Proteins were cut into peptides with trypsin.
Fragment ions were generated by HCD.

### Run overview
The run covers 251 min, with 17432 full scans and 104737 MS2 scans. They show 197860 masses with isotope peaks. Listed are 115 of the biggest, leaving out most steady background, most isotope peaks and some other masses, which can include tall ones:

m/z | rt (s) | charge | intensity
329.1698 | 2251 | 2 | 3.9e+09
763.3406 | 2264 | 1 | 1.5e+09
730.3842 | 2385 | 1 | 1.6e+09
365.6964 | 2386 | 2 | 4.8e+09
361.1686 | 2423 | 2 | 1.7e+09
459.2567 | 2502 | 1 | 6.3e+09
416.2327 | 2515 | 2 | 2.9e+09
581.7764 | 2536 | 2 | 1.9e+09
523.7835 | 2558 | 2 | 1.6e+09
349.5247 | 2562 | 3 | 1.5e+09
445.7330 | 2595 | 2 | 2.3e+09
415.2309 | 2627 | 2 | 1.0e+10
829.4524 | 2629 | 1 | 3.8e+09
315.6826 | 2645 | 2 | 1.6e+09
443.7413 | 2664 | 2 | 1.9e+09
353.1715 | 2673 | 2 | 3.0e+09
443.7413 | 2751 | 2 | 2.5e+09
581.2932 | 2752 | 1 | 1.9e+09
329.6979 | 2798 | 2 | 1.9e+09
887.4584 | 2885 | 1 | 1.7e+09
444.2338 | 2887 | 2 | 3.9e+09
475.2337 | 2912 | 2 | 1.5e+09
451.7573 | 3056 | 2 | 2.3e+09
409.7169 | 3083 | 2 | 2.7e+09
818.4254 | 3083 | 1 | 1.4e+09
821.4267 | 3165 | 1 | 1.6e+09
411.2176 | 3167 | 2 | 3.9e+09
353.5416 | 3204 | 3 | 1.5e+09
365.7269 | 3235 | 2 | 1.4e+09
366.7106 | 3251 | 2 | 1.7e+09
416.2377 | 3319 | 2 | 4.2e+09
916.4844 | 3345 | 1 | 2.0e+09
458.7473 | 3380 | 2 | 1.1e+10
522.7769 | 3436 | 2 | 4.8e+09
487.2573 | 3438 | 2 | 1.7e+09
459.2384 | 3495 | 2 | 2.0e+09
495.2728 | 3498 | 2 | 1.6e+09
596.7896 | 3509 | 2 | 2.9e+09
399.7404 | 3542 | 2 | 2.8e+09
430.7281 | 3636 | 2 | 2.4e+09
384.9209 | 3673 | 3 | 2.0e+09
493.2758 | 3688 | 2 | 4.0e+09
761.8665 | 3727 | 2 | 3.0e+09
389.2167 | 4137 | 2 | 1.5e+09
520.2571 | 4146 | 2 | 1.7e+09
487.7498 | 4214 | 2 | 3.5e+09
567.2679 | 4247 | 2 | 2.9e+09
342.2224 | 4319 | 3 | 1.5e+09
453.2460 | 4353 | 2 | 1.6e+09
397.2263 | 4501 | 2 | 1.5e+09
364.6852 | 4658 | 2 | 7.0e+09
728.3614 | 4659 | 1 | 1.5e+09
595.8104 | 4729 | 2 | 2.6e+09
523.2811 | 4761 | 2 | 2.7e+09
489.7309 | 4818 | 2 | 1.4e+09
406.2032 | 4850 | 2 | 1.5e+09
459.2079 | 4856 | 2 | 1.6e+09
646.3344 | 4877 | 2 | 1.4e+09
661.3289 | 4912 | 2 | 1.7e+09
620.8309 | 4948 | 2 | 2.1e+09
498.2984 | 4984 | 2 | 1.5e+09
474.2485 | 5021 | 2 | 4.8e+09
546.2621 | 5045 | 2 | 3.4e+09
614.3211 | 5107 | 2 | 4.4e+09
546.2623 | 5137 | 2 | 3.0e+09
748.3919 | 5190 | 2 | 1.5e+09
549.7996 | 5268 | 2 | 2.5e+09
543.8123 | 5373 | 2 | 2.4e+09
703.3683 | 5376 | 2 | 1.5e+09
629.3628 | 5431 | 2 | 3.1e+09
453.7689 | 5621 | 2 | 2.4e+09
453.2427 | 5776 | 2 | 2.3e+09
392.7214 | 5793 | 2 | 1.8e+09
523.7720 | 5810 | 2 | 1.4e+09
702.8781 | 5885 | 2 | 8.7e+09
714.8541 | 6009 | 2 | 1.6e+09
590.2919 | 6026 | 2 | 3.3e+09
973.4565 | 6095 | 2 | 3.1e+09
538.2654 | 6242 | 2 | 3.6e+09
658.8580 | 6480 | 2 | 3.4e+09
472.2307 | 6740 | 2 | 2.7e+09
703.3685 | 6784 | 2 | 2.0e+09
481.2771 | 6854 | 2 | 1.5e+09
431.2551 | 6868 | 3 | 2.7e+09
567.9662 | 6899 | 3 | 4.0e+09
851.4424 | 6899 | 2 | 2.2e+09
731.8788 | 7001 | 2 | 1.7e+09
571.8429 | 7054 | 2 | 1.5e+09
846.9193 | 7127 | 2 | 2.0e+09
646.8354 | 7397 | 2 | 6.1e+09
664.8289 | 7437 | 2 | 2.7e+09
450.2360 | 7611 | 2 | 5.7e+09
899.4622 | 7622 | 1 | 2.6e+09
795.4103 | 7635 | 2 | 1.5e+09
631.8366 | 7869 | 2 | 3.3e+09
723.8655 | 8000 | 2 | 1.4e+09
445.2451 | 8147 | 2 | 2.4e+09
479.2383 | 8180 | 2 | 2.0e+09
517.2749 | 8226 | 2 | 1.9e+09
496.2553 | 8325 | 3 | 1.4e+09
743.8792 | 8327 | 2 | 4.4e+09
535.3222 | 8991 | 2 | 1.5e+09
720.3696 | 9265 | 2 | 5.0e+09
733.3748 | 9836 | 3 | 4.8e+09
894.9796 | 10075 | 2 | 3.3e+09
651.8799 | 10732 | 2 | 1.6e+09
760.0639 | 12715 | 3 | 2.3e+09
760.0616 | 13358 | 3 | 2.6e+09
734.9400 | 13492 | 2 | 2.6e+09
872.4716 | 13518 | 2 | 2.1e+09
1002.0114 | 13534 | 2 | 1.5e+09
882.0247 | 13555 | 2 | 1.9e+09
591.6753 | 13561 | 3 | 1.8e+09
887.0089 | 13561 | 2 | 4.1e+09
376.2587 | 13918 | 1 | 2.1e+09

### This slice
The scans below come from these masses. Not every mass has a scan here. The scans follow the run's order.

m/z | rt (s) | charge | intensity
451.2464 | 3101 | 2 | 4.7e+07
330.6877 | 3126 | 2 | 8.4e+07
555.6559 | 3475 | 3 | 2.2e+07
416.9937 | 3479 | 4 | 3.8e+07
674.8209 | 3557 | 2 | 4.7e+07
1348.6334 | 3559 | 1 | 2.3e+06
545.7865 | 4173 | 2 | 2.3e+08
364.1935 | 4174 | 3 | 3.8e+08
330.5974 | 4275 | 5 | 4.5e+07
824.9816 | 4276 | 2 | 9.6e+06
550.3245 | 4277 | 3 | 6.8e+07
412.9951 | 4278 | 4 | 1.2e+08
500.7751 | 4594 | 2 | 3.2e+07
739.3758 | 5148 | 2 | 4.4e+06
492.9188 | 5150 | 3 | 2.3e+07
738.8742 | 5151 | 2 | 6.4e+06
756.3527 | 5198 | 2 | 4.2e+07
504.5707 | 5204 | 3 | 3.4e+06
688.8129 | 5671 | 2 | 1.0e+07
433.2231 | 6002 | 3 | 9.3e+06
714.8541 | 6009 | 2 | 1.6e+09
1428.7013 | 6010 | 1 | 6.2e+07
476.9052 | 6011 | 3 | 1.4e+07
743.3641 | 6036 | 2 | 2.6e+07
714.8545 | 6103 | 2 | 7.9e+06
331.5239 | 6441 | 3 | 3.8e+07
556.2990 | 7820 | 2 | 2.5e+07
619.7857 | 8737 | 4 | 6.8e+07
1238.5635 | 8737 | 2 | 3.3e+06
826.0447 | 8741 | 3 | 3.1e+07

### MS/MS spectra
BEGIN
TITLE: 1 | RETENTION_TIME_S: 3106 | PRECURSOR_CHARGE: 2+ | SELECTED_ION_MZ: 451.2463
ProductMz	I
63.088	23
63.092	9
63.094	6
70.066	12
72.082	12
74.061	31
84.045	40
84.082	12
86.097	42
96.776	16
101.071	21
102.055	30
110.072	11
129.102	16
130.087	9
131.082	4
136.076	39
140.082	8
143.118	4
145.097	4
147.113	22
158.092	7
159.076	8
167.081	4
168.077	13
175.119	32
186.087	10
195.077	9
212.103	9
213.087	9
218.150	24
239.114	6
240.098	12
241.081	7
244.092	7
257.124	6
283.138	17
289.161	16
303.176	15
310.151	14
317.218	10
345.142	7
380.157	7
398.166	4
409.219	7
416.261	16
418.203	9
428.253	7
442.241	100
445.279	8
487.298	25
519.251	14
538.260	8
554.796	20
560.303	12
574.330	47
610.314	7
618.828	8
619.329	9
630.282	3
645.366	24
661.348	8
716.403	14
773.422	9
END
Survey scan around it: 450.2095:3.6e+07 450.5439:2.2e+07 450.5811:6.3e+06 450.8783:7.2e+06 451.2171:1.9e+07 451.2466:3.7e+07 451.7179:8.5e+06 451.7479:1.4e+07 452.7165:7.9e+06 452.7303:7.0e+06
Rank 1: QGAASALQR
Confidence: 99%
Annotated peaks:
84.045,Imm-Q-17
86.097,Imm-L/I
101.071,a(1)
131.082,internal AS-28
158.092,a(2)
159.076,internal AS
168.077,b(2)-18
175.119,y(1)
186.087,b(2)
239.114,b(3)-18
240.098,b(3)-17
257.124,b(3)
303.176,y(2)
310.151,b(4)-18
398.166,b(5)-17
416.261,y(3)
442.241,precursor-18(2+)
487.298,y(4)
574.330,y(5)
645.366,y(6)
716.403,y(7)
773.422,y(8)

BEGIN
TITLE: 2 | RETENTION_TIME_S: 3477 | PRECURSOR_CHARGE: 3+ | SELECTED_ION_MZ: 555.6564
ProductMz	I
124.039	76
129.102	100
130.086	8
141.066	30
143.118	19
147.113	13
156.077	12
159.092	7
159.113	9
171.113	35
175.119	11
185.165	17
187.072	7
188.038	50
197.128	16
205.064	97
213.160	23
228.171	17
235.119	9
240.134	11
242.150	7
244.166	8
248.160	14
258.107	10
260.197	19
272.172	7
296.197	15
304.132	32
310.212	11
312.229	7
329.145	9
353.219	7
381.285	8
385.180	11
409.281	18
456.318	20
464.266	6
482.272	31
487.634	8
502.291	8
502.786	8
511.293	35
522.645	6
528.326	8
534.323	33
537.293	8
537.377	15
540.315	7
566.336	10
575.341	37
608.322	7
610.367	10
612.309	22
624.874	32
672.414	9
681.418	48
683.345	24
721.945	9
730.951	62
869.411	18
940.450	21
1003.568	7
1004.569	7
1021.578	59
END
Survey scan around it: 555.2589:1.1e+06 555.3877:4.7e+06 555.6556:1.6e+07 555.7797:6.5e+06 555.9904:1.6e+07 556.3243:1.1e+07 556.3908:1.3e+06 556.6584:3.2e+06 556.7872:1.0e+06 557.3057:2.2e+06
Rank 1: GM(ox)VLVKPNSIKPHTK
Confidence: 99%
Annotated peaks:
129.102,y(1)-18
130.086,y(1)-17
141.066,b(2)-64
147.113,y(1)
185.165,internal VL-28
205.064,b(2)
213.160,internal VL
228.171,internal VK
235.119,internal PH
240.134,b(3)-64
248.160,y(2)
304.132,b(3)
312.229,internal VLV
353.219,b(4)-64
464.266,y(4)-18
482.272,y(4)
487.634,y(13)(3+)
502.291,y(9)-18(2+)
502.786,y(9)-18(2+) isotope
511.293,y(9)(2+)
534.323,precursor-64(3+)
540.315,internal PNSIK
566.336,y(10)-18(2+)
575.341,y(10)(2+)
610.367,y(5)
624.874,y(11)(2+)
672.414,y(12)-18(2+)
681.418,y(12)(2+)
721.945,y(13)-18(2+)
730.951,y(13)(2+)
1003.568,y(9)-18
1004.569,y(9)-18 isotope
1021.578,y(9)

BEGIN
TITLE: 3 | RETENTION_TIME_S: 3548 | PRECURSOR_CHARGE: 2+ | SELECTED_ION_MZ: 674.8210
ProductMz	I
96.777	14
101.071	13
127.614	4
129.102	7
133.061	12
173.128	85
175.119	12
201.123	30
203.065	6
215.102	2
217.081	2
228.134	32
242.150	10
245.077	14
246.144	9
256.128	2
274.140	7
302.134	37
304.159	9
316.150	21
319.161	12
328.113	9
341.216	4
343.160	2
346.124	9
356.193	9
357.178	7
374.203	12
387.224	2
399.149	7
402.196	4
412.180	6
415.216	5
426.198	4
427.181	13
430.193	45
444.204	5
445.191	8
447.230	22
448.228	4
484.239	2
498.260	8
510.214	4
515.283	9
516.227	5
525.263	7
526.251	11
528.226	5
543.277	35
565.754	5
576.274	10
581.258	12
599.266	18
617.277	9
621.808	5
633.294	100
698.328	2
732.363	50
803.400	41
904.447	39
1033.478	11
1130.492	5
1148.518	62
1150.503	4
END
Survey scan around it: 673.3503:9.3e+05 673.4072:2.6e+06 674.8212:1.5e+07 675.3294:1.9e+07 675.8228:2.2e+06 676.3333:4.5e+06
Rank 1: TVDETAVGEGGSAR
Confidence: 99%
Annotated peaks:
173.128,a(2)
175.119,y(1)
201.123,b(2)
215.102,internal VD
217.081,internal DE-28
228.134,internal AVG
245.077,internal DE
302.134,internal ETA
316.150,b(3)
328.113,internal DET-18
343.160,internal VGEG
346.124,internal DET
357.178,internal AVGE
427.181,b(4)-18
445.191,b(4)
447.230,y(5)
448.228,y(5) isotope
528.226,b(5)-18
565.754,y(12)-18(2+)
576.274,y(6)
599.266,b(6)-18
617.277,b(6)
633.294,y(7)
698.328,b(7)-18
732.363,y(8)
803.400,y(9)
904.447,y(10)
1148.518,y(12)

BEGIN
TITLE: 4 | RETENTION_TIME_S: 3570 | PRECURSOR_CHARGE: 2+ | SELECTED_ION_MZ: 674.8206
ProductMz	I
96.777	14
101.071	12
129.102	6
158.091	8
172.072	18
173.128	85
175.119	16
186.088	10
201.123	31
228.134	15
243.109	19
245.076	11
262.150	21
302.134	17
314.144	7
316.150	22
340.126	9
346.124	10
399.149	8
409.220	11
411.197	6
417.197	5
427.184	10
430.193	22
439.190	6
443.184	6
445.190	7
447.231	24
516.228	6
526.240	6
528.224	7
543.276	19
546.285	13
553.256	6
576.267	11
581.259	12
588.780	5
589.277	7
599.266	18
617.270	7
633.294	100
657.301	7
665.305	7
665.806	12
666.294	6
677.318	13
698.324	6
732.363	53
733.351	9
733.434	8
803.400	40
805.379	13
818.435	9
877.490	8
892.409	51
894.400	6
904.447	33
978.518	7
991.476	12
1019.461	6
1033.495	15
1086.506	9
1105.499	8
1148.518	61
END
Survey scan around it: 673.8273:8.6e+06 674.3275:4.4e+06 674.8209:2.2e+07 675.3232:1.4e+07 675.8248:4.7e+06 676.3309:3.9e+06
Same precursor as scan 3 and at about the same time. Recurring here: scan 3's y(1), y(5), y(6), y(7), y(8), y(9), y(10) and y(12).
Rank 1: TVDETAVGEGGSAR
Confidence: 99%
Annotated peaks:
158.091,y(1)-17
173.128,a(2)
175.119,y(1)
201.123,b(2)
228.134,internal AVG
245.076,internal DE
302.134,internal ETA
316.150,b(3)
346.124,internal DET
417.197,a(4)
427.184,b(4)-18
445.190,b(4)
447.231,y(5)
528.224,b(5)-18
576.267,y(6)
599.266,b(6)-18
633.294,y(7)
732.363,y(8)
803.400,y(9)
904.447,y(10)
1033.495,y(11)
1148.518,y(12)

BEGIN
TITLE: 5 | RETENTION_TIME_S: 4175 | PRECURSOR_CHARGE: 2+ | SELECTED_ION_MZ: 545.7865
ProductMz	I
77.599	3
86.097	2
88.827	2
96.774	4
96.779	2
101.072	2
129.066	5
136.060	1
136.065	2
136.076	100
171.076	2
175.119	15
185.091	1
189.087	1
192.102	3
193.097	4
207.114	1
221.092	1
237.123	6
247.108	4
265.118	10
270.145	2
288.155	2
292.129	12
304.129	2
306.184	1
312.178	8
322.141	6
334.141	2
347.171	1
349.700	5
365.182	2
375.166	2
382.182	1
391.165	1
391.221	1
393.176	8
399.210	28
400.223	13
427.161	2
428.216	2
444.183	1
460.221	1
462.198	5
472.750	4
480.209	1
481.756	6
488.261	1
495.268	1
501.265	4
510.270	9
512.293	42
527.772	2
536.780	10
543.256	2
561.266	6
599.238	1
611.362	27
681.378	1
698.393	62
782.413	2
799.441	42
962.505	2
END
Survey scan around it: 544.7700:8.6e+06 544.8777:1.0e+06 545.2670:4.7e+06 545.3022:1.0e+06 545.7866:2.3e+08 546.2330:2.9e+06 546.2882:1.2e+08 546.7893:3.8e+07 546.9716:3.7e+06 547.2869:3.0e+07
Rank 1: AGYTSVISHR
Confidence: 99%
Annotated peaks:
86.097,Imm-L/I
101.072,a(2)
129.066,b(2)
136.076,Imm-Y
171.076,internal TS-18
175.119,y(1)
189.087,internal TS
193.097,internal GY-28
221.092,internal GY
237.123,internal YT-28
247.108,internal YT-18
265.118,internal YT
270.145,internal TSV-18
288.155,internal TSV
292.129,b(3)
304.129,internal GYT-18
306.184,y(5)(2+)
312.178,y(2)
322.141,internal GYT
349.700,y(6)(2+)
365.182,a(4)
375.166,b(4)-18
382.182,y(3)-17
391.221,y(7)-18(2+)
393.176,b(4)
399.210,y(3)
400.223,y(7)(2+)
462.198,b(5)-18
472.750,y(8)-18(2+)
480.209,b(5)
481.756,y(8)(2+)
495.268,y(4)-17
501.265,y(9)-18(2+)
510.270,y(9)(2+)
512.293,y(4)
536.780,precursor-18(2+)
561.266,b(6)-18
611.362,y(5)
698.393,y(6)
782.413,y(7)-17
799.441,y(7)
962.505,y(8)

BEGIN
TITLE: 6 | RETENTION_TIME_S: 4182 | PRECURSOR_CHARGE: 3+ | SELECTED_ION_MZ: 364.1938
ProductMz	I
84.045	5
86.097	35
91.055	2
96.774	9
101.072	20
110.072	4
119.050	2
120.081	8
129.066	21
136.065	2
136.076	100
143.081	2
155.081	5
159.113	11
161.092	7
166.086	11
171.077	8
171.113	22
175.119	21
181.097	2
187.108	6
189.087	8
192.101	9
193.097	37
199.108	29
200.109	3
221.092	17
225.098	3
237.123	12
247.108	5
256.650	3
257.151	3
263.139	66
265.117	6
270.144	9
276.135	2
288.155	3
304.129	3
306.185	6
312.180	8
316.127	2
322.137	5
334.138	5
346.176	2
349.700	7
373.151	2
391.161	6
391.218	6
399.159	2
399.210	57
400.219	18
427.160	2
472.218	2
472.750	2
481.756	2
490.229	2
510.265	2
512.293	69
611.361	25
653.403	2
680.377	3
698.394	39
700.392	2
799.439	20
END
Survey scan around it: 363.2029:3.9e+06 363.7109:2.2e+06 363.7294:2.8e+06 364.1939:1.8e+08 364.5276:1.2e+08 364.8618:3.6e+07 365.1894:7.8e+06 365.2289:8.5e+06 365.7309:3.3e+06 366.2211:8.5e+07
Same neutral mass as scan 5, at another charge and at about the same time. Shared peaks include that scan's y(4), y(5), y(5)(2+), y(6), y(6)(2+), y(7), y(8)(2+) and y(9)(2+).
Rank 1: AGYTSVISHR
Confidence: 99%
Annotated peaks:
86.097,Imm-L/I
101.072,a(2)
110.072,Imm-H
129.066,b(2)
136.076,Imm-Y
159.113,internal SV-28
161.092,internal TS-28
171.077,internal TS-18
175.119,y(1)
187.108,internal SV
189.087,internal TS
193.097,internal GY-28
200.109,y(3)(2+)
221.092,internal GY
225.098,internal SH
237.123,internal YT-28
247.108,internal YT-18
256.650,y(4)(2+)
265.117,internal YT
270.144,internal TSV-18
288.155,internal TSV
304.129,internal GYT-18
306.185,y(5)(2+)
312.180,y(2)
322.137,internal GYT
349.700,y(6)(2+)
391.218,y(7)-18(2+)
399.210,y(3)
400.219,y(3) isotope
472.750,y(8)-18(2+)
481.756,y(8)(2+)
510.265,y(9)(2+)
512.293,y(4)
611.361,y(5)
680.377,y(6)-18
698.394,y(6)
799.439,y(7)

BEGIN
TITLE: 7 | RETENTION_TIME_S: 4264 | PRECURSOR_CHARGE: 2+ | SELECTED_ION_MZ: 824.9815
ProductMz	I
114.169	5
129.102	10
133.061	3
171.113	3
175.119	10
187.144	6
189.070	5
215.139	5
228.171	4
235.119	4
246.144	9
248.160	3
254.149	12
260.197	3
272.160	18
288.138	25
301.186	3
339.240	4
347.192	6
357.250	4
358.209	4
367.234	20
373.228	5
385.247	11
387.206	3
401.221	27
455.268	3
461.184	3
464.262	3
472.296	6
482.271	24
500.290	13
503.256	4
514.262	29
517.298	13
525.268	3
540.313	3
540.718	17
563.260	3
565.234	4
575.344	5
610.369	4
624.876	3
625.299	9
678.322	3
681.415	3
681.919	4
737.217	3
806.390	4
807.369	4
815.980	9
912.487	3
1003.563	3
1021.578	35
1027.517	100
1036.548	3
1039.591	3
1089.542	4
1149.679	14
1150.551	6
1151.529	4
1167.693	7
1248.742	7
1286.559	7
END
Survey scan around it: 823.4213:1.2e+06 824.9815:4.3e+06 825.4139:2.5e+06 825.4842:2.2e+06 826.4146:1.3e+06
Against scan 2, this peptide measures about 16.00 Da lighter. Recurring here: scan 2's y(2), y(4), y(5), y(9), y(10)(2+), y(11)(2+) and y(12)(2+). Shifted by that mass: that scan's b(2) to 189.070, b(3) to 288.138.
Rank 1: GMVLVKPNSIKPHTK
Confidence: 99%
Annotated peaks:
129.102,y(1)-18
189.070,b(2)
248.160,y(2)
288.138,b(3)
339.240,internal IKP
373.228,a(4)
401.221,b(4)
464.262,y(4)-18
472.296,a(5)
482.271,y(4)
500.290,b(5)
540.313,internal PNSIK
575.344,y(10)(2+)
610.369,y(5)
624.876,y(11)(2+)
681.415,y(12)(2+)
681.919,y(12)(2+) isotope
815.980,precursor-18(2+)
1003.563,y(9)-18
1021.578,y(9)
1039.591,b(10)
1149.679,y(10)
1167.693,b(11)
1248.742,y(11)

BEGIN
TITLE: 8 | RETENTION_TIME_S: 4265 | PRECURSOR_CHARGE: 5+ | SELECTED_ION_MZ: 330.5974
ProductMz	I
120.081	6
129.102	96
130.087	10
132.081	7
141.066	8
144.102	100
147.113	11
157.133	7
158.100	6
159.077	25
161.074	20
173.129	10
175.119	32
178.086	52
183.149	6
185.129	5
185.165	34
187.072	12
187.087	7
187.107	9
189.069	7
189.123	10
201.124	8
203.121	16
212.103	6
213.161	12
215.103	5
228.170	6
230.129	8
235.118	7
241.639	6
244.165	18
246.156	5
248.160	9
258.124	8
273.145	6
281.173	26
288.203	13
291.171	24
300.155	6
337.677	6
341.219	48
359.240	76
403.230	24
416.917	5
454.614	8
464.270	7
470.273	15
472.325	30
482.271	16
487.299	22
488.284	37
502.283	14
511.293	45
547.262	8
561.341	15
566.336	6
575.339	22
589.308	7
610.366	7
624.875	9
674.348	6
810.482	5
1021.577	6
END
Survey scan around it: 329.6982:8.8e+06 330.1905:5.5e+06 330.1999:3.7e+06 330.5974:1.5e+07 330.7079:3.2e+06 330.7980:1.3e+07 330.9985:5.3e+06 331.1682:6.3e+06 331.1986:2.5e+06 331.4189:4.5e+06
The same neutral mass as scan 7, at another charge and at about the same time. Recurring here: scan 7's b(2), y(2), y(4), y(5), y(9), y(10)(2+) and y(11)(2+).
Rank 1: GMVLVKPNSIKPHTK
Confidence: 99%
Annotated peaks:
129.102,y(1)-18
130.087,y(1)-17
147.113,y(1)
161.074,a(2)
189.069,b(2)
241.639,y(4)(2+)
248.160,y(2)
416.917,y(11)(3+)
454.614,y(12)(3+)
482.271,y(4)
502.283,y(9)-18(2+)
511.293,y(9)(2+)
566.336,y(10)-18(2+)
575.339,y(10)(2+)
610.366,y(5)
624.875,y(11)(2+)
810.482,y(7)
1021.577,y(9)

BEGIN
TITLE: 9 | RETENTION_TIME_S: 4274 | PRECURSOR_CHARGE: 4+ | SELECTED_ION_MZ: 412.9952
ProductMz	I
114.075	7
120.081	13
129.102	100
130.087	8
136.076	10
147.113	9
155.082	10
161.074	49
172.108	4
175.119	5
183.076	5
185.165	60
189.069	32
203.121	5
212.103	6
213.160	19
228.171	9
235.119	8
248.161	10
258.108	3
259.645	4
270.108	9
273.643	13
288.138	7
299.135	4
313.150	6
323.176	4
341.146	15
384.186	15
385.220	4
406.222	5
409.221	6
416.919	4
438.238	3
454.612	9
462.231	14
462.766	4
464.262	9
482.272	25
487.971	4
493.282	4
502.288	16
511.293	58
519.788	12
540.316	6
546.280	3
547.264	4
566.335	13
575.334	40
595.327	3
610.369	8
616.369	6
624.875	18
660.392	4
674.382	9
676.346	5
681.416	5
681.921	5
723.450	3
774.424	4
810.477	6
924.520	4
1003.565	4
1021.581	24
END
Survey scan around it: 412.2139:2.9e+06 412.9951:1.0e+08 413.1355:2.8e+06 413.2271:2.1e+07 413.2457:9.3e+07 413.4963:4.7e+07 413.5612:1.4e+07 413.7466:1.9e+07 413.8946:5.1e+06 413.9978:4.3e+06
Same neutral mass as scan 8, in a different charge state and at about the same time. Shared peaks include scan 8's y(4), y(5), y(7), y(9), y(9)(2+), y(11)(2+), y(11)(3+) and y(12)(3+).
Rank 1: GMVLVKPNSIKPHTK
Confidence: 99%
Annotated peaks:
129.102,y(1)-18
130.087,y(1)-17
147.113,y(1)
161.074,a(2)
185.165,internal VL-28
189.069,b(2)
212.103,internal PN
213.160,internal VL
228.171,internal VK
235.119,internal PH
248.161,y(2)
288.138,b(3)
299.135,internal PNS
385.220,y(3)
416.919,y(11)(3+)
454.612,y(12)(3+)
462.766,y(8)(2+)
464.262,y(4)-18
482.272,y(4)
502.288,y(9)-18(2+)
511.293,y(9)(2+)
540.316,internal PNSIK
566.335,y(10)-18(2+)
610.369,y(5)
624.875,y(11)(2+)
681.416,y(12)(2+)
681.921,y(12)(2+) isotope
723.450,y(6)
810.477,y(7)
924.520,y(8)
1003.565,y(9)-18
1021.581,y(9)

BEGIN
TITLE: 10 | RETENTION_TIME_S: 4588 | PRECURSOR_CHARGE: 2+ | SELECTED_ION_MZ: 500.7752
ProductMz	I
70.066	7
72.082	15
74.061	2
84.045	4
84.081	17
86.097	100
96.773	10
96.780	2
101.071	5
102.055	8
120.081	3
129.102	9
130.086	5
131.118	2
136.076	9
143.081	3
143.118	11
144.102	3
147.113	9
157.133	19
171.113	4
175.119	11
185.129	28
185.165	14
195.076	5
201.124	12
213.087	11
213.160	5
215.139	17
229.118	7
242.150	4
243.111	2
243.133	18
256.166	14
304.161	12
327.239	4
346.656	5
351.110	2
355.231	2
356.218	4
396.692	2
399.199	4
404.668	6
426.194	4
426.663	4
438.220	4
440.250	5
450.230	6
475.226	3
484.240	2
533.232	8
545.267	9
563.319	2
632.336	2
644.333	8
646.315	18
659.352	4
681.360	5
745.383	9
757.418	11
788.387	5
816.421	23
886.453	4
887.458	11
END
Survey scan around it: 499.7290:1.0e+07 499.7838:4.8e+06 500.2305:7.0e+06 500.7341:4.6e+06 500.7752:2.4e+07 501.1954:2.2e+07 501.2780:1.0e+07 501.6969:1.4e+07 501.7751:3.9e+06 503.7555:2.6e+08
Rank 1: IAAVLNDER
Confidence: 99%
Annotated peaks:
72.082,Imm-V
84.045,Imm-E-18
86.097,Imm-L/I
102.055,Imm-E
143.081,internal AA
143.118,internal AV-28
157.133,a(2)
171.113,internal AV
175.119,y(1)
185.129,b(2)
185.165,internal VL-28
213.160,internal VL
242.150,internal AAV
256.166,b(3)
304.161,y(2)
327.239,a(4)
355.231,b(4)
533.232,y(4)
646.315,y(5)
745.383,y(6)
816.421,y(7)
887.458,y(8)

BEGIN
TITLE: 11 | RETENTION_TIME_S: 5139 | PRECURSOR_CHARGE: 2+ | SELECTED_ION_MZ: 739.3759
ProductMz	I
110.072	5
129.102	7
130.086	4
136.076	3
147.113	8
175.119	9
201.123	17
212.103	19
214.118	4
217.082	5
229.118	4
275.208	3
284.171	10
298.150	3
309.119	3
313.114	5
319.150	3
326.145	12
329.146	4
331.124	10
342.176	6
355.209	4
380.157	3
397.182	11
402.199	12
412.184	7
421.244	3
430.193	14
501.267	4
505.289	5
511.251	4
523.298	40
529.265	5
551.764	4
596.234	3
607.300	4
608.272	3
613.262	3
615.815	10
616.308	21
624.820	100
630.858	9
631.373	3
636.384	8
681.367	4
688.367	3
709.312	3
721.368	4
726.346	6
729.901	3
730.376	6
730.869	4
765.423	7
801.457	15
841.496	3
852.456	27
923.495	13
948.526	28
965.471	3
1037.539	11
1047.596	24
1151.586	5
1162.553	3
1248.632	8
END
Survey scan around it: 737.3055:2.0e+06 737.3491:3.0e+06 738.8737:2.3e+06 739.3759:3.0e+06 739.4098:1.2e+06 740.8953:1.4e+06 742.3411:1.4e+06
Rank 1: DLPNNASEIPAAHK at M+1
Confidence: 99%
Annotated peaks:
110.072,Imm-H
129.102,y(1)-18
130.086,y(1)-17
147.113,y(1)
201.123,a(2)
212.103,internal PN
217.082,internal SE
229.118,b(2)
284.171,y(2)
326.145,internal PNN
355.209,y(3)
397.182,internal PNNA
523.298,y(5)
608.272,b(6)-17
613.262,internal PNNASE
615.815,y(12)-18(2+)
616.308,y(12)-17(2+)
624.820,y(12)(2+)
636.384,y(6)
681.367,y(13)(2+)
765.423,y(7)
852.456,y(8)
923.495,y(9)
1037.539,y(10)
1151.586,y(11)
1248.632,y(12)

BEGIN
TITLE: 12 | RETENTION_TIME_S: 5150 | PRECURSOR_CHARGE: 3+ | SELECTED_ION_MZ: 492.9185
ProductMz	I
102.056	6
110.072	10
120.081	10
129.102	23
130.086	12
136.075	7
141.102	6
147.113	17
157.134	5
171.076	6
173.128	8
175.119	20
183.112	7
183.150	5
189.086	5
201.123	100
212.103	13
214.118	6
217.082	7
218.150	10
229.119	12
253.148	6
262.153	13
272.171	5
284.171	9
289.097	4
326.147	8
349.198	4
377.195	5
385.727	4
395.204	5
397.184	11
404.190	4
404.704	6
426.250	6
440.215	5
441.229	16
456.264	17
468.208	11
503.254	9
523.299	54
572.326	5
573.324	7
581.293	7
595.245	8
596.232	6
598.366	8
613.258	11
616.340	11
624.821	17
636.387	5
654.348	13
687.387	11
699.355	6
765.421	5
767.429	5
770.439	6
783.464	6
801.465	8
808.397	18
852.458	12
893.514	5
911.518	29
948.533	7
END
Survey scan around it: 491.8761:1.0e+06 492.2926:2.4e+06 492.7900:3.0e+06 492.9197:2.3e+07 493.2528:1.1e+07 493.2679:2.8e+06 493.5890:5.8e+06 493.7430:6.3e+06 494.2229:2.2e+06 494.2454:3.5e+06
Rank 1: DLPNNASEIPAAHK
Confidence: 99%
Annotated peaks:
102.056,Imm-E
110.072,Imm-H
129.102,y(1)-18
130.086,y(1)-17
147.113,y(1)
201.123,a(2)
229.119,b(2)
262.153,y(5)(2+)
284.171,y(2)
326.147,internal PNN
377.195,internal PAAH
397.184,internal PNNA
426.250,y(4)
440.215,b(4)
523.299,y(5)
613.258,internal PNNASE
624.821,y(12)(2+)
636.387,y(6)
765.421,y(7)
852.458,y(8)

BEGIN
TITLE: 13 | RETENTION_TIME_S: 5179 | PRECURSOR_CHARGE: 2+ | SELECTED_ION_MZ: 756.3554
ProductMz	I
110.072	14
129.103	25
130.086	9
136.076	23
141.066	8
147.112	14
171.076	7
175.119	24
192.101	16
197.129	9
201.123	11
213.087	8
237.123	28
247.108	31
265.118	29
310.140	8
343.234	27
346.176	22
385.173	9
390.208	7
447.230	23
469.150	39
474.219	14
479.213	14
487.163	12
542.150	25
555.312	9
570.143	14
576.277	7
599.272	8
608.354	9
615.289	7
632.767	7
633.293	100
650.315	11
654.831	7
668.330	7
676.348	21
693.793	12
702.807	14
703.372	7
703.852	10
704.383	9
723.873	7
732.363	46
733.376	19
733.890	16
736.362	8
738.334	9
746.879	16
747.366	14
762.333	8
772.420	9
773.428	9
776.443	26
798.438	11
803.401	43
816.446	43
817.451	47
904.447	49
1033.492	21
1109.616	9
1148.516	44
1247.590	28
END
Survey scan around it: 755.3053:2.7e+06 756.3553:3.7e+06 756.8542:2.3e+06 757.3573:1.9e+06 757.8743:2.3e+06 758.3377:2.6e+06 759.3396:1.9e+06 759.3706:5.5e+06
Against scan 3, the neutral mass is about 163.07 Da heavier. Recurring here: scan 3's y(1), y(5), y(6), y(7), y(8), y(9), y(10) and y(12). Shifted by that mass: scan 3's b(3) to 479.213 (b(4) here).
Rank 1: YTVDETAVGEGGSAR
Confidence: 99%
Annotated peaks:
136.076,Imm-Y
175.119,y(1)
201.123,internal TV
237.123,a(2)
247.108,b(2)-18
265.118,b(2)
346.176,b(3)-18
390.208,y(4)
447.230,y(5)
479.213,b(4)
576.277,y(6)
615.289,y(7)-18
633.293,y(7)
732.363,y(8)
733.376,y(8) isotope
762.333,b(7)-18
803.401,y(9)
904.447,y(10)
1033.492,y(11)
1148.516,y(12)
1247.590,y(13)

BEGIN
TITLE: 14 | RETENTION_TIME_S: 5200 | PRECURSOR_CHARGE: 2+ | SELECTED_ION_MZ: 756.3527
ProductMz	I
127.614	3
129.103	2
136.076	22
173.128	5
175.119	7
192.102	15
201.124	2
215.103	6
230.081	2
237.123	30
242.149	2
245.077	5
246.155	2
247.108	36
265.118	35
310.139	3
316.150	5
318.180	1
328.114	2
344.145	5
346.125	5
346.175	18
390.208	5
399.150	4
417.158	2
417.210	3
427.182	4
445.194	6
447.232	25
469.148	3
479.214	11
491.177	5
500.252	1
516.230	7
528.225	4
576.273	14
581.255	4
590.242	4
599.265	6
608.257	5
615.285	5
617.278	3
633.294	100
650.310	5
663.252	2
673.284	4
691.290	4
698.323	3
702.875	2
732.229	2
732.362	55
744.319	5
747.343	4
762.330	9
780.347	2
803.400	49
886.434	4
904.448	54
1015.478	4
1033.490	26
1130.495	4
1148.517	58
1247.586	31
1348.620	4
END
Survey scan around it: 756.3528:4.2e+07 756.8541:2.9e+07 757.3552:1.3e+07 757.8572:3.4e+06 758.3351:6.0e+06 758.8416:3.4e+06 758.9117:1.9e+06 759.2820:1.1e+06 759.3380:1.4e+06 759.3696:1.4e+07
The same precursor as scan 13 and at about the same time. Shared peaks include that scan's y(6), y(7), y(8), y(9), y(10), y(11), y(12) and y(13).
Rank 1: YTVDETAVGEGGSAR
Confidence: 99%
Annotated peaks:
136.076,Imm-Y
173.128,internal TV-28
175.119,y(1)
201.124,internal TV
215.103,internal VD
237.123,a(2)
245.077,internal DE
246.155,y(2)
247.108,b(2)-18
265.118,b(2)
316.150,internal TVD
328.114,internal DET-18
344.145,internal VDE
346.125,internal DET
346.175,b(3)-18
390.208,y(4)
417.158,internal DETA
445.194,internal TVDE
447.232,y(5)
479.214,b(4)
576.273,y(6)
590.242,b(5)-18
608.257,b(5)
615.285,y(7)-18
633.294,y(7)
691.290,b(6)-18
732.362,y(8)
747.343,precursor-18(2+)
762.330,b(7)-18
780.347,b(7)
803.400,y(9)
886.434,y(10)-18
904.448,y(10)
1015.478,y(11)-18
1033.490,y(11)
1148.517,y(12)
1247.586,y(13)

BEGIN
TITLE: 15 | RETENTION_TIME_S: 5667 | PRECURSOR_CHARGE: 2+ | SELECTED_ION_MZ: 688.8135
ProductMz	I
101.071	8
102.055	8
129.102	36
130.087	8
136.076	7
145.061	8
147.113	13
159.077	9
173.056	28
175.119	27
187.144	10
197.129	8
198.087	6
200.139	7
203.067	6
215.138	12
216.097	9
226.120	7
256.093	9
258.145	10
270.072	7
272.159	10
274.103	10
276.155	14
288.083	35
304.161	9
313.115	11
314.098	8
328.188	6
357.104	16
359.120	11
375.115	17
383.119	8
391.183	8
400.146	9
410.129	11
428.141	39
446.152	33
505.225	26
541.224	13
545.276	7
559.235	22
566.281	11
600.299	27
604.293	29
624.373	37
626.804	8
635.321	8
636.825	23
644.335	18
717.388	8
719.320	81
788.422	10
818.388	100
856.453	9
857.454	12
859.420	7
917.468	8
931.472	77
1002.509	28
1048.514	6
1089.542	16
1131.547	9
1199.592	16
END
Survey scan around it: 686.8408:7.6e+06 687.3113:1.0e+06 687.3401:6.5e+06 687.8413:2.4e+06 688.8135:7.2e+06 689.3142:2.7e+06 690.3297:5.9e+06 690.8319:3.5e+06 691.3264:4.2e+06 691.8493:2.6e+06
Rank 1: DGDSALVDVNEDK
Confidence: 95%
Annotated peaks:
102.055,Imm-E
129.102,y(1)-18
130.087,y(1)-17
145.061,a(2)
147.113,y(1)
159.077,internal SA
173.056,b(2)
203.067,internal DS
256.093,internal DSA-18
270.072,b(3)-18
272.159,internal SAL
274.103,internal DSA
288.083,b(3)
328.188,internal LVD
357.104,b(4)-18
359.120,internal NED
375.115,b(4)
391.183,y(3)
428.141,b(5)-18
446.152,b(5)
505.225,y(4)
541.224,b(6)-18
545.276,y(10)(2+)
559.235,b(6)
604.293,y(5)
719.320,y(6)
818.388,y(7)
931.472,y(8)
1002.509,y(9)
1089.542,y(10)

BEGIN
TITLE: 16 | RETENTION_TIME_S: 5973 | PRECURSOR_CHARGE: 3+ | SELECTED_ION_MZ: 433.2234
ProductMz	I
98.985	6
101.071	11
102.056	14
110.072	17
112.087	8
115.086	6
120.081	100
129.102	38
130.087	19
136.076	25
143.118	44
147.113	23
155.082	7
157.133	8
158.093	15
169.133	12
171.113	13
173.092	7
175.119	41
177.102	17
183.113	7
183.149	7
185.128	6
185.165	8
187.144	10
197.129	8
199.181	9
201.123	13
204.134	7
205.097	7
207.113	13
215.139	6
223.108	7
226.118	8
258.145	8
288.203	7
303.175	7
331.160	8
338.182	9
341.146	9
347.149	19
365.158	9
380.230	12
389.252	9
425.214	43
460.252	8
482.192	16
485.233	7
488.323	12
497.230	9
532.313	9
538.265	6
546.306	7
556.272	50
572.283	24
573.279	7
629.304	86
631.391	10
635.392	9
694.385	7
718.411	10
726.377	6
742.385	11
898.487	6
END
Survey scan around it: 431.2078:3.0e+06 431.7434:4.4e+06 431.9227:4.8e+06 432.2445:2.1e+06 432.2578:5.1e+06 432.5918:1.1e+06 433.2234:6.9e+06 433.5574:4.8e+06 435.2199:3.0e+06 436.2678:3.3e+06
Rank 1: SKDPGALGFSYR
Confidence: 99%
Annotated peaks:
112.087,Imm-R-17
120.081,Imm-F
136.076,Imm-Y
143.118,internal LG-28
155.082,internal PG
157.133,internal AL-28
158.093,y(1)-17
171.113,internal LG
175.119,y(1)
177.102,internal GF-28
185.128,internal AL
205.097,internal GF
226.118,internal PGA
331.160,b(3)
338.182,y(2)
341.146,internal DPGA
425.214,y(3)
485.233,b(5)
538.265,b(6)-18
556.272,b(6)
572.283,y(4)
573.279,y(4) isotope
629.304,y(5)
726.377,b(8)
742.385,y(6)

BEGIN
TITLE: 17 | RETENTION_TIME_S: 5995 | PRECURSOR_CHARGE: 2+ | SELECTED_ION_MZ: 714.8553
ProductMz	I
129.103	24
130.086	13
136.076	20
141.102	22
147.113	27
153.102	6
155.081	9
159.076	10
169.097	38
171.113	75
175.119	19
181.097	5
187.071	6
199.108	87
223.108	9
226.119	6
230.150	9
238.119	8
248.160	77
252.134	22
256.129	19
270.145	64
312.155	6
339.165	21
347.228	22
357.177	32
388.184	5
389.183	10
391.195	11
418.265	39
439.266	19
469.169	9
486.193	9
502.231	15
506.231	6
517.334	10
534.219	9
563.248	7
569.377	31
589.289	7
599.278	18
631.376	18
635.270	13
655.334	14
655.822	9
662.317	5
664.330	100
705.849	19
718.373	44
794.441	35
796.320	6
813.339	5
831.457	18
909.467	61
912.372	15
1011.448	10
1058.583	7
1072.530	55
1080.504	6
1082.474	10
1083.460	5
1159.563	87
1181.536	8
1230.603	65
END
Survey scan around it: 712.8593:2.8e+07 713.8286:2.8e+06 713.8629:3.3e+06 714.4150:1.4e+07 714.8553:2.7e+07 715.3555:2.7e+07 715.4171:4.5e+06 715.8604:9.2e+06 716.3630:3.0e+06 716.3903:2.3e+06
Rank 1: SPASYEYNVAVTK
Confidence: 98%
Annotated peaks:
129.103,y(1)-18
130.086,y(1)-17
136.076,Imm-Y
147.113,y(1)
230.150,y(2)-18
238.119,b(3)-18
248.160,y(2)
256.129,b(3)
347.228,y(3)
418.265,y(4)
506.231,internal EYNV
517.334,y(5)
631.376,y(6)
635.270,b(6)
705.849,precursor-18(2+)
794.441,y(7)
912.372,b(8)
1011.448,b(9)
1082.474,b(10)
1083.460,b(10) isotope
1181.536,b(11)

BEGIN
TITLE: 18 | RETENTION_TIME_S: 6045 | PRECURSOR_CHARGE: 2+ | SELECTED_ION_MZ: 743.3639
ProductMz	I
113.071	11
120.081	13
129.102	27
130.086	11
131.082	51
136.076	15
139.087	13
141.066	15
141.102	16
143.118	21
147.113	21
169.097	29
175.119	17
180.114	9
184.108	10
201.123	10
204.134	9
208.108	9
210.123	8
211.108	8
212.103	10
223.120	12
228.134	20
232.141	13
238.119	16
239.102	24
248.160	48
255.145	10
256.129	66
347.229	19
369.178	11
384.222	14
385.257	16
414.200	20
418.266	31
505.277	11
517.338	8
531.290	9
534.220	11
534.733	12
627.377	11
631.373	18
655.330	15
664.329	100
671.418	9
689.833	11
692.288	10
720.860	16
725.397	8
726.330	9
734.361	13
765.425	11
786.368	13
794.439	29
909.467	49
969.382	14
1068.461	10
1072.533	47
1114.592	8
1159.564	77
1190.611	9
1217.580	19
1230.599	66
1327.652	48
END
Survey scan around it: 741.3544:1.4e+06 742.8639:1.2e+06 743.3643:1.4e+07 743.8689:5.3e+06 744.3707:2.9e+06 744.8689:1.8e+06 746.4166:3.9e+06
Against scan 17, the neutral mass is about 57.02 Da heavier. Recurring here: that scan's b(3), y(1), y(2), y(3), y(4), y(5), y(6) and y(7). Shifted by that mass: scan 17's b(6) to 692.288, b(9) to 1068.461.
Rank 1: SPASYE(cam)YNVAVTK
Confidence: 70%
Annotated peaks:
129.102,y(1)-18
130.086,y(1)-17
136.076,Imm-Y
147.113,y(1)
228.134,a(3)
238.119,b(3)-18
248.160,y(2)
256.129,b(3)
347.229,y(3)
384.222,internal NVAV
418.266,y(4)
517.338,y(5)
631.373,y(6)
692.288,b(6)
734.361,precursor-18(2+)
794.439,y(7)
1068.461,b(9)
1230.599,y(10)

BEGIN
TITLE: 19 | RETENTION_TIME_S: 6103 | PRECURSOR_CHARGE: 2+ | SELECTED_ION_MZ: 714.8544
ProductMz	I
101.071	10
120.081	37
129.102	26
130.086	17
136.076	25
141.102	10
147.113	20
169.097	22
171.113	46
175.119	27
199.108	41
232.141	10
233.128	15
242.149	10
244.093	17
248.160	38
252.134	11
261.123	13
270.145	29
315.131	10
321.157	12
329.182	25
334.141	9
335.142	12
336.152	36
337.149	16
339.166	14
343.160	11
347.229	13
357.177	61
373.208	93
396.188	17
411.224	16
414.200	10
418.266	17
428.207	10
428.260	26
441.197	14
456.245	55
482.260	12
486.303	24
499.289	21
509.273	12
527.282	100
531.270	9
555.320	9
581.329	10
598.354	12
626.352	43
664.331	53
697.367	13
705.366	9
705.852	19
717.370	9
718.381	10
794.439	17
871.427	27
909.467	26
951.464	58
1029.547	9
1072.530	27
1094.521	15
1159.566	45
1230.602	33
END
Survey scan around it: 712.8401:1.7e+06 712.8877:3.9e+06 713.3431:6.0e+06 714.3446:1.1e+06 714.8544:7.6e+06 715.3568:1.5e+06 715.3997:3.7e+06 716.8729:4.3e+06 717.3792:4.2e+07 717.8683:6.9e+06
The same precursor as scan 17, but 2 min later. Shared peaks include scan 17's y(1), y(2), y(3), y(4) and y(7).
Rank 1: SPASYEYNVAVTK
Confidence: 90%
Annotated peaks:
129.102,y(1)-18
130.086,y(1)-17
136.076,Imm-Y
147.113,y(1)
248.160,y(2)
343.160,b(4)
347.229,y(3)
418.266,y(4)
705.852,precursor-18(2+)
794.439,y(7)

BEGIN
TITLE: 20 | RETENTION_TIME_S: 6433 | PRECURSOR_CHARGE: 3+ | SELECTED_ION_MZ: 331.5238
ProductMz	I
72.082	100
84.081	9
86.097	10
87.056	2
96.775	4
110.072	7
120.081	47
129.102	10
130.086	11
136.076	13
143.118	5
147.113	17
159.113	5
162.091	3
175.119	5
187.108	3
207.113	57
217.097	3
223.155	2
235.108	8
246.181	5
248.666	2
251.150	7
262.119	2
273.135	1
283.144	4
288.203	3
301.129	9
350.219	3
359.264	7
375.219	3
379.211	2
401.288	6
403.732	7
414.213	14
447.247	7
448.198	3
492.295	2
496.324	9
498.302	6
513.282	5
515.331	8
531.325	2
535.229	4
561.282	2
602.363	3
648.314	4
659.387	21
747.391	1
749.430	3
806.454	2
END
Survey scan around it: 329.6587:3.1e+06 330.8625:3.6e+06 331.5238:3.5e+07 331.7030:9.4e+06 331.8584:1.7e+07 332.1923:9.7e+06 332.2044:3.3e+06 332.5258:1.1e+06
Rank 1: VSFYHLVK
Confidence: 99%
Annotated peaks:
72.082,Imm-V
84.081,Imm-K-17
86.097,Imm-L/I
110.072,Imm-H
120.081,Imm-F
129.102,y(1)-18
130.086,y(1)-17
136.076,Imm-Y
147.113,y(1)
159.113,a(2)
187.108,b(2)
207.113,internal SF-28
217.097,internal SF-18
223.155,internal HL-28
235.108,internal SF
246.181,y(2)
248.666,y(4)(2+)
251.150,internal HL
273.135,internal YH-28
301.129,internal YH
350.219,internal HLV
359.264,y(3)
403.732,y(6)(2+)
414.213,internal YHL
447.247,y(7)(2+)
448.198,internal FYH
496.324,y(4)
513.282,internal YHLV
535.229,internal SFYH
561.282,internal FYHL
659.387,y(5)
806.454,y(6)

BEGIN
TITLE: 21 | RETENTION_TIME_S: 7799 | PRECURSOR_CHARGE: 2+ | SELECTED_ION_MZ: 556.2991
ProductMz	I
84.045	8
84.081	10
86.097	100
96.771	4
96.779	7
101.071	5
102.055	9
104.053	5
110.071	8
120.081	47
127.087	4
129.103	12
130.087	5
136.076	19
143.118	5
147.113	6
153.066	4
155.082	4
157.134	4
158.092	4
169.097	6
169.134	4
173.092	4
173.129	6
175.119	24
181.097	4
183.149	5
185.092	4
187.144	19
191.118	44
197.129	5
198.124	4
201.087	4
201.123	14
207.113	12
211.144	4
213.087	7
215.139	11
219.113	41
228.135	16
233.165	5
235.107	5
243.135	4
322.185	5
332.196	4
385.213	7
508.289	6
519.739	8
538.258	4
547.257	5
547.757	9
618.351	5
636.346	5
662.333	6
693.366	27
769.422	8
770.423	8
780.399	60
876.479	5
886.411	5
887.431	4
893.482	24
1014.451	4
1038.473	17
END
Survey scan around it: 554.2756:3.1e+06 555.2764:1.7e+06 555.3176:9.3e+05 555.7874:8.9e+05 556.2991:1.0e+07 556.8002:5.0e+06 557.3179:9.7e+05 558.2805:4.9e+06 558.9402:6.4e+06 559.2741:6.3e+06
Rank 1: AFISGQSVFR
Confidence: 99%
Annotated peaks:
84.045,Imm-Q-17
86.097,Imm-L/I
101.071,Imm-Q
120.081,Imm-F
158.092,y(1)-17
173.129,internal IS-28
175.119,y(1)
191.118,a(2)
201.123,internal IS
219.113,b(2)
322.185,y(2)
332.196,b(3)
508.289,y(4)
636.346,y(5)
693.366,y(6)
780.399,y(7)
893.482,y(8)

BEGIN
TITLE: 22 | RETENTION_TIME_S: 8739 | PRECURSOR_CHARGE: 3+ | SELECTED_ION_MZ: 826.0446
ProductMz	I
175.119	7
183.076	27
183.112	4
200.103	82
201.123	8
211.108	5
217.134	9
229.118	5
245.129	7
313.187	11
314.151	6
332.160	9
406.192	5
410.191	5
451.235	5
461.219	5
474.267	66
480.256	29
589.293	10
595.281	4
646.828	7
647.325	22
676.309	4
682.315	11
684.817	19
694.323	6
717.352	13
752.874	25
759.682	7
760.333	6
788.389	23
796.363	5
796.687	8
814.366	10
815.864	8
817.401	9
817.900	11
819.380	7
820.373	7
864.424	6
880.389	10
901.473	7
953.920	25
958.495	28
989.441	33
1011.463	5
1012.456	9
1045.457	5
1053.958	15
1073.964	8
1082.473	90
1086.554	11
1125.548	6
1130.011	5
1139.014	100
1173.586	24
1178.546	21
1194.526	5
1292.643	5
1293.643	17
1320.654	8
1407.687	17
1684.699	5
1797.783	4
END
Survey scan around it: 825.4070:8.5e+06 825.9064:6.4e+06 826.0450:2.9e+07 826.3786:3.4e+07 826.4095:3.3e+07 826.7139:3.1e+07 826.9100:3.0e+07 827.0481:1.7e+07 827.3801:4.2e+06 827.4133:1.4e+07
Rank 1: AQLGEAFEFDRETYHSDGTFR
Confidence: 99%
Annotated peaks:
175.119,y(1)
183.076,b(2)-17
200.103,b(2)
313.187,b(3)
410.191,y(7)(2+)
480.256,y(4)
595.281,y(5)
676.309,y(11)-17(2+)
682.315,y(6)
684.817,y(11)(2+)
717.352,b(7)
759.682,y(19)(3+)
815.864,y(13)(2+)
819.380,y(7)
820.373,precursor-17(3+)
880.389,y(14)(2+)
953.920,y(15)(2+)
989.441,y(16)(2+)
1045.457,y(17)-17(2+)
1053.958,y(17)(2+)
1073.964,y(18)-17(2+)
1082.473,y(18)(2+)
1130.011,y(19)-18(2+)
1139.014,y(19)(2+)
1194.526,y(10)-18
Probable co-eluting peptide: FPSFSQGLAQDPTTR (2+), giving b(2) 245.129, b(3) 332.160, y(4) 474.267, y(5) 589.293, b(6) 694.323, y(7) 788.389, b(8) 864.424, y(8) 901.473, y(9) 958.495, y(10) 1086.554, y(11) 1173.586, b(11) 1178.546, y(12) 1320.654, y(13) 1407.687

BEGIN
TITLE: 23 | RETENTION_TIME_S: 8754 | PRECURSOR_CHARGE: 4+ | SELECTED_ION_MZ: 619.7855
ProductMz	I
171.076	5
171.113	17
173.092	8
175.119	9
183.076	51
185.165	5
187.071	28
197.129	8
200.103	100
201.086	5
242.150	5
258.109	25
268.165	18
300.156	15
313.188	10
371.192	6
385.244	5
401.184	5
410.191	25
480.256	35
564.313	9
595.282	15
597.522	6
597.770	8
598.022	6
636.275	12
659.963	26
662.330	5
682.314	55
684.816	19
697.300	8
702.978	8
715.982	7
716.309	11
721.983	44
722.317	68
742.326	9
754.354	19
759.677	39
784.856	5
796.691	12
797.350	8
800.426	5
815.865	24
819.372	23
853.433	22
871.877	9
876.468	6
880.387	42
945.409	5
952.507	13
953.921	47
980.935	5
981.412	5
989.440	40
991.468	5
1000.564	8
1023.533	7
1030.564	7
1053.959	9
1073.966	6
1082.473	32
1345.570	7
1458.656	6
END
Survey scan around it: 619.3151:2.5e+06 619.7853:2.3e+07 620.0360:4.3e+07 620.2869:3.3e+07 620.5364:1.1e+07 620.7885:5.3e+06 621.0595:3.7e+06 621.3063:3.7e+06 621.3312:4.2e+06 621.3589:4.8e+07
The same neutral mass as scan 22, at another charge and at about the same time. The peaks in common include scan 22's y(11)(2+), y(13)(2+), y(14)(2+), y(15)(2+), y(16)(2+), y(17)(2+), y(18)(2+) and y(19)(3+).
Rank 1: AQLGEAFEFDRETYHSDGTFR
Confidence: 99%
Annotated peaks:
171.113,internal LG
173.092,internal EA-28
175.119,y(1)
183.076,b(2)-17
187.071,internal GE
200.103,b(2)
201.086,internal EA
242.150,internal QL
258.109,internal GEA
300.156,internal LGE
313.188,b(3)
371.192,internal LGEA
401.184,y(7)-18(2+)
410.191,y(7)(2+)
480.256,y(4)
595.282,y(5)
659.963,y(16)(3+)
682.314,y(6)
684.816,y(11)(2+)
702.978,y(17)(3+)
721.983,y(18)(3+)
722.317,y(18)(3+) isotope
742.326,y(12)(2+)
759.677,y(19)(3+)
815.865,y(13)(2+)
819.372,y(7)
871.877,y(14)-17(2+)
880.387,y(14)(2+)
945.409,y(15)-17(2+)
953.921,y(15)(2+)
980.935,y(16)-17(2+)
989.440,y(16)(2+)
1053.959,y(17)(2+)
1073.966,y(18)-17(2+)
1082.473,y(18)(2+)

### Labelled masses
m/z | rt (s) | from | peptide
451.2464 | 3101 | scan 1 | QGAASALQR
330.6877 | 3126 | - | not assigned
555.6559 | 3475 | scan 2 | GM(ox)VLVKPNSIKPHTK
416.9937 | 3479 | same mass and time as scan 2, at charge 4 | GM(ox)VLVKPNSIKPHTK
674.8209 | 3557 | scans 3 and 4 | TVDETAVGEGGSAR
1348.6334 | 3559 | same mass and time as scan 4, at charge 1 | TVDETAVGEGGSAR
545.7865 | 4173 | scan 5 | AGYTSVISHR
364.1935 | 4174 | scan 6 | AGYTSVISHR
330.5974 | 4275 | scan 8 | GMVLVKPNSIKPHTK
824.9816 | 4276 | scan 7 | GMVLVKPNSIKPHTK
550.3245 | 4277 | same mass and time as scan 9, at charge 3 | GMVLVKPNSIKPHTK
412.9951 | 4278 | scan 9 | GMVLVKPNSIKPHTK
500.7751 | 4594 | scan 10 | IAAVLNDER
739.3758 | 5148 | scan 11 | DLPNNASEIPAAHK at M+1
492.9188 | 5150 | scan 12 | DLPNNASEIPAAHK
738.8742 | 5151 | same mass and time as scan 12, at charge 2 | DLPNNASEIPAAHK
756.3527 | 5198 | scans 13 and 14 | YTVDETAVGEGGSAR
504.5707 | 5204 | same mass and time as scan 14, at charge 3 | YTVDETAVGEGGSAR
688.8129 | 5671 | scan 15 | DGDSALVDVNEDK
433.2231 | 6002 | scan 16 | SKDPGALGFSYR
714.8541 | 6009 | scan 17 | SPASYEYNVAVTK
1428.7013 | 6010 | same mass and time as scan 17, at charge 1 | SPASYEYNVAVTK
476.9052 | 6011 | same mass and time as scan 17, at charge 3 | SPASYEYNVAVTK
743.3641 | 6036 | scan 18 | SPASYE(cam)YNVAVTK (uncertain)
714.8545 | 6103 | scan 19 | SPASYEYNVAVTK
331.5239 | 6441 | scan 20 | VSFYHLVK
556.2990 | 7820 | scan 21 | AFISGQSVFR
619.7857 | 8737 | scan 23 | AQLGEAFEFDRETYHSDGTFR
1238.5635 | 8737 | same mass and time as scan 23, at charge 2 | AQLGEAFEFDRETYHSDGTFR
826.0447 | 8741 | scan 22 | AQLGEAFEFDRETYHSDGTFR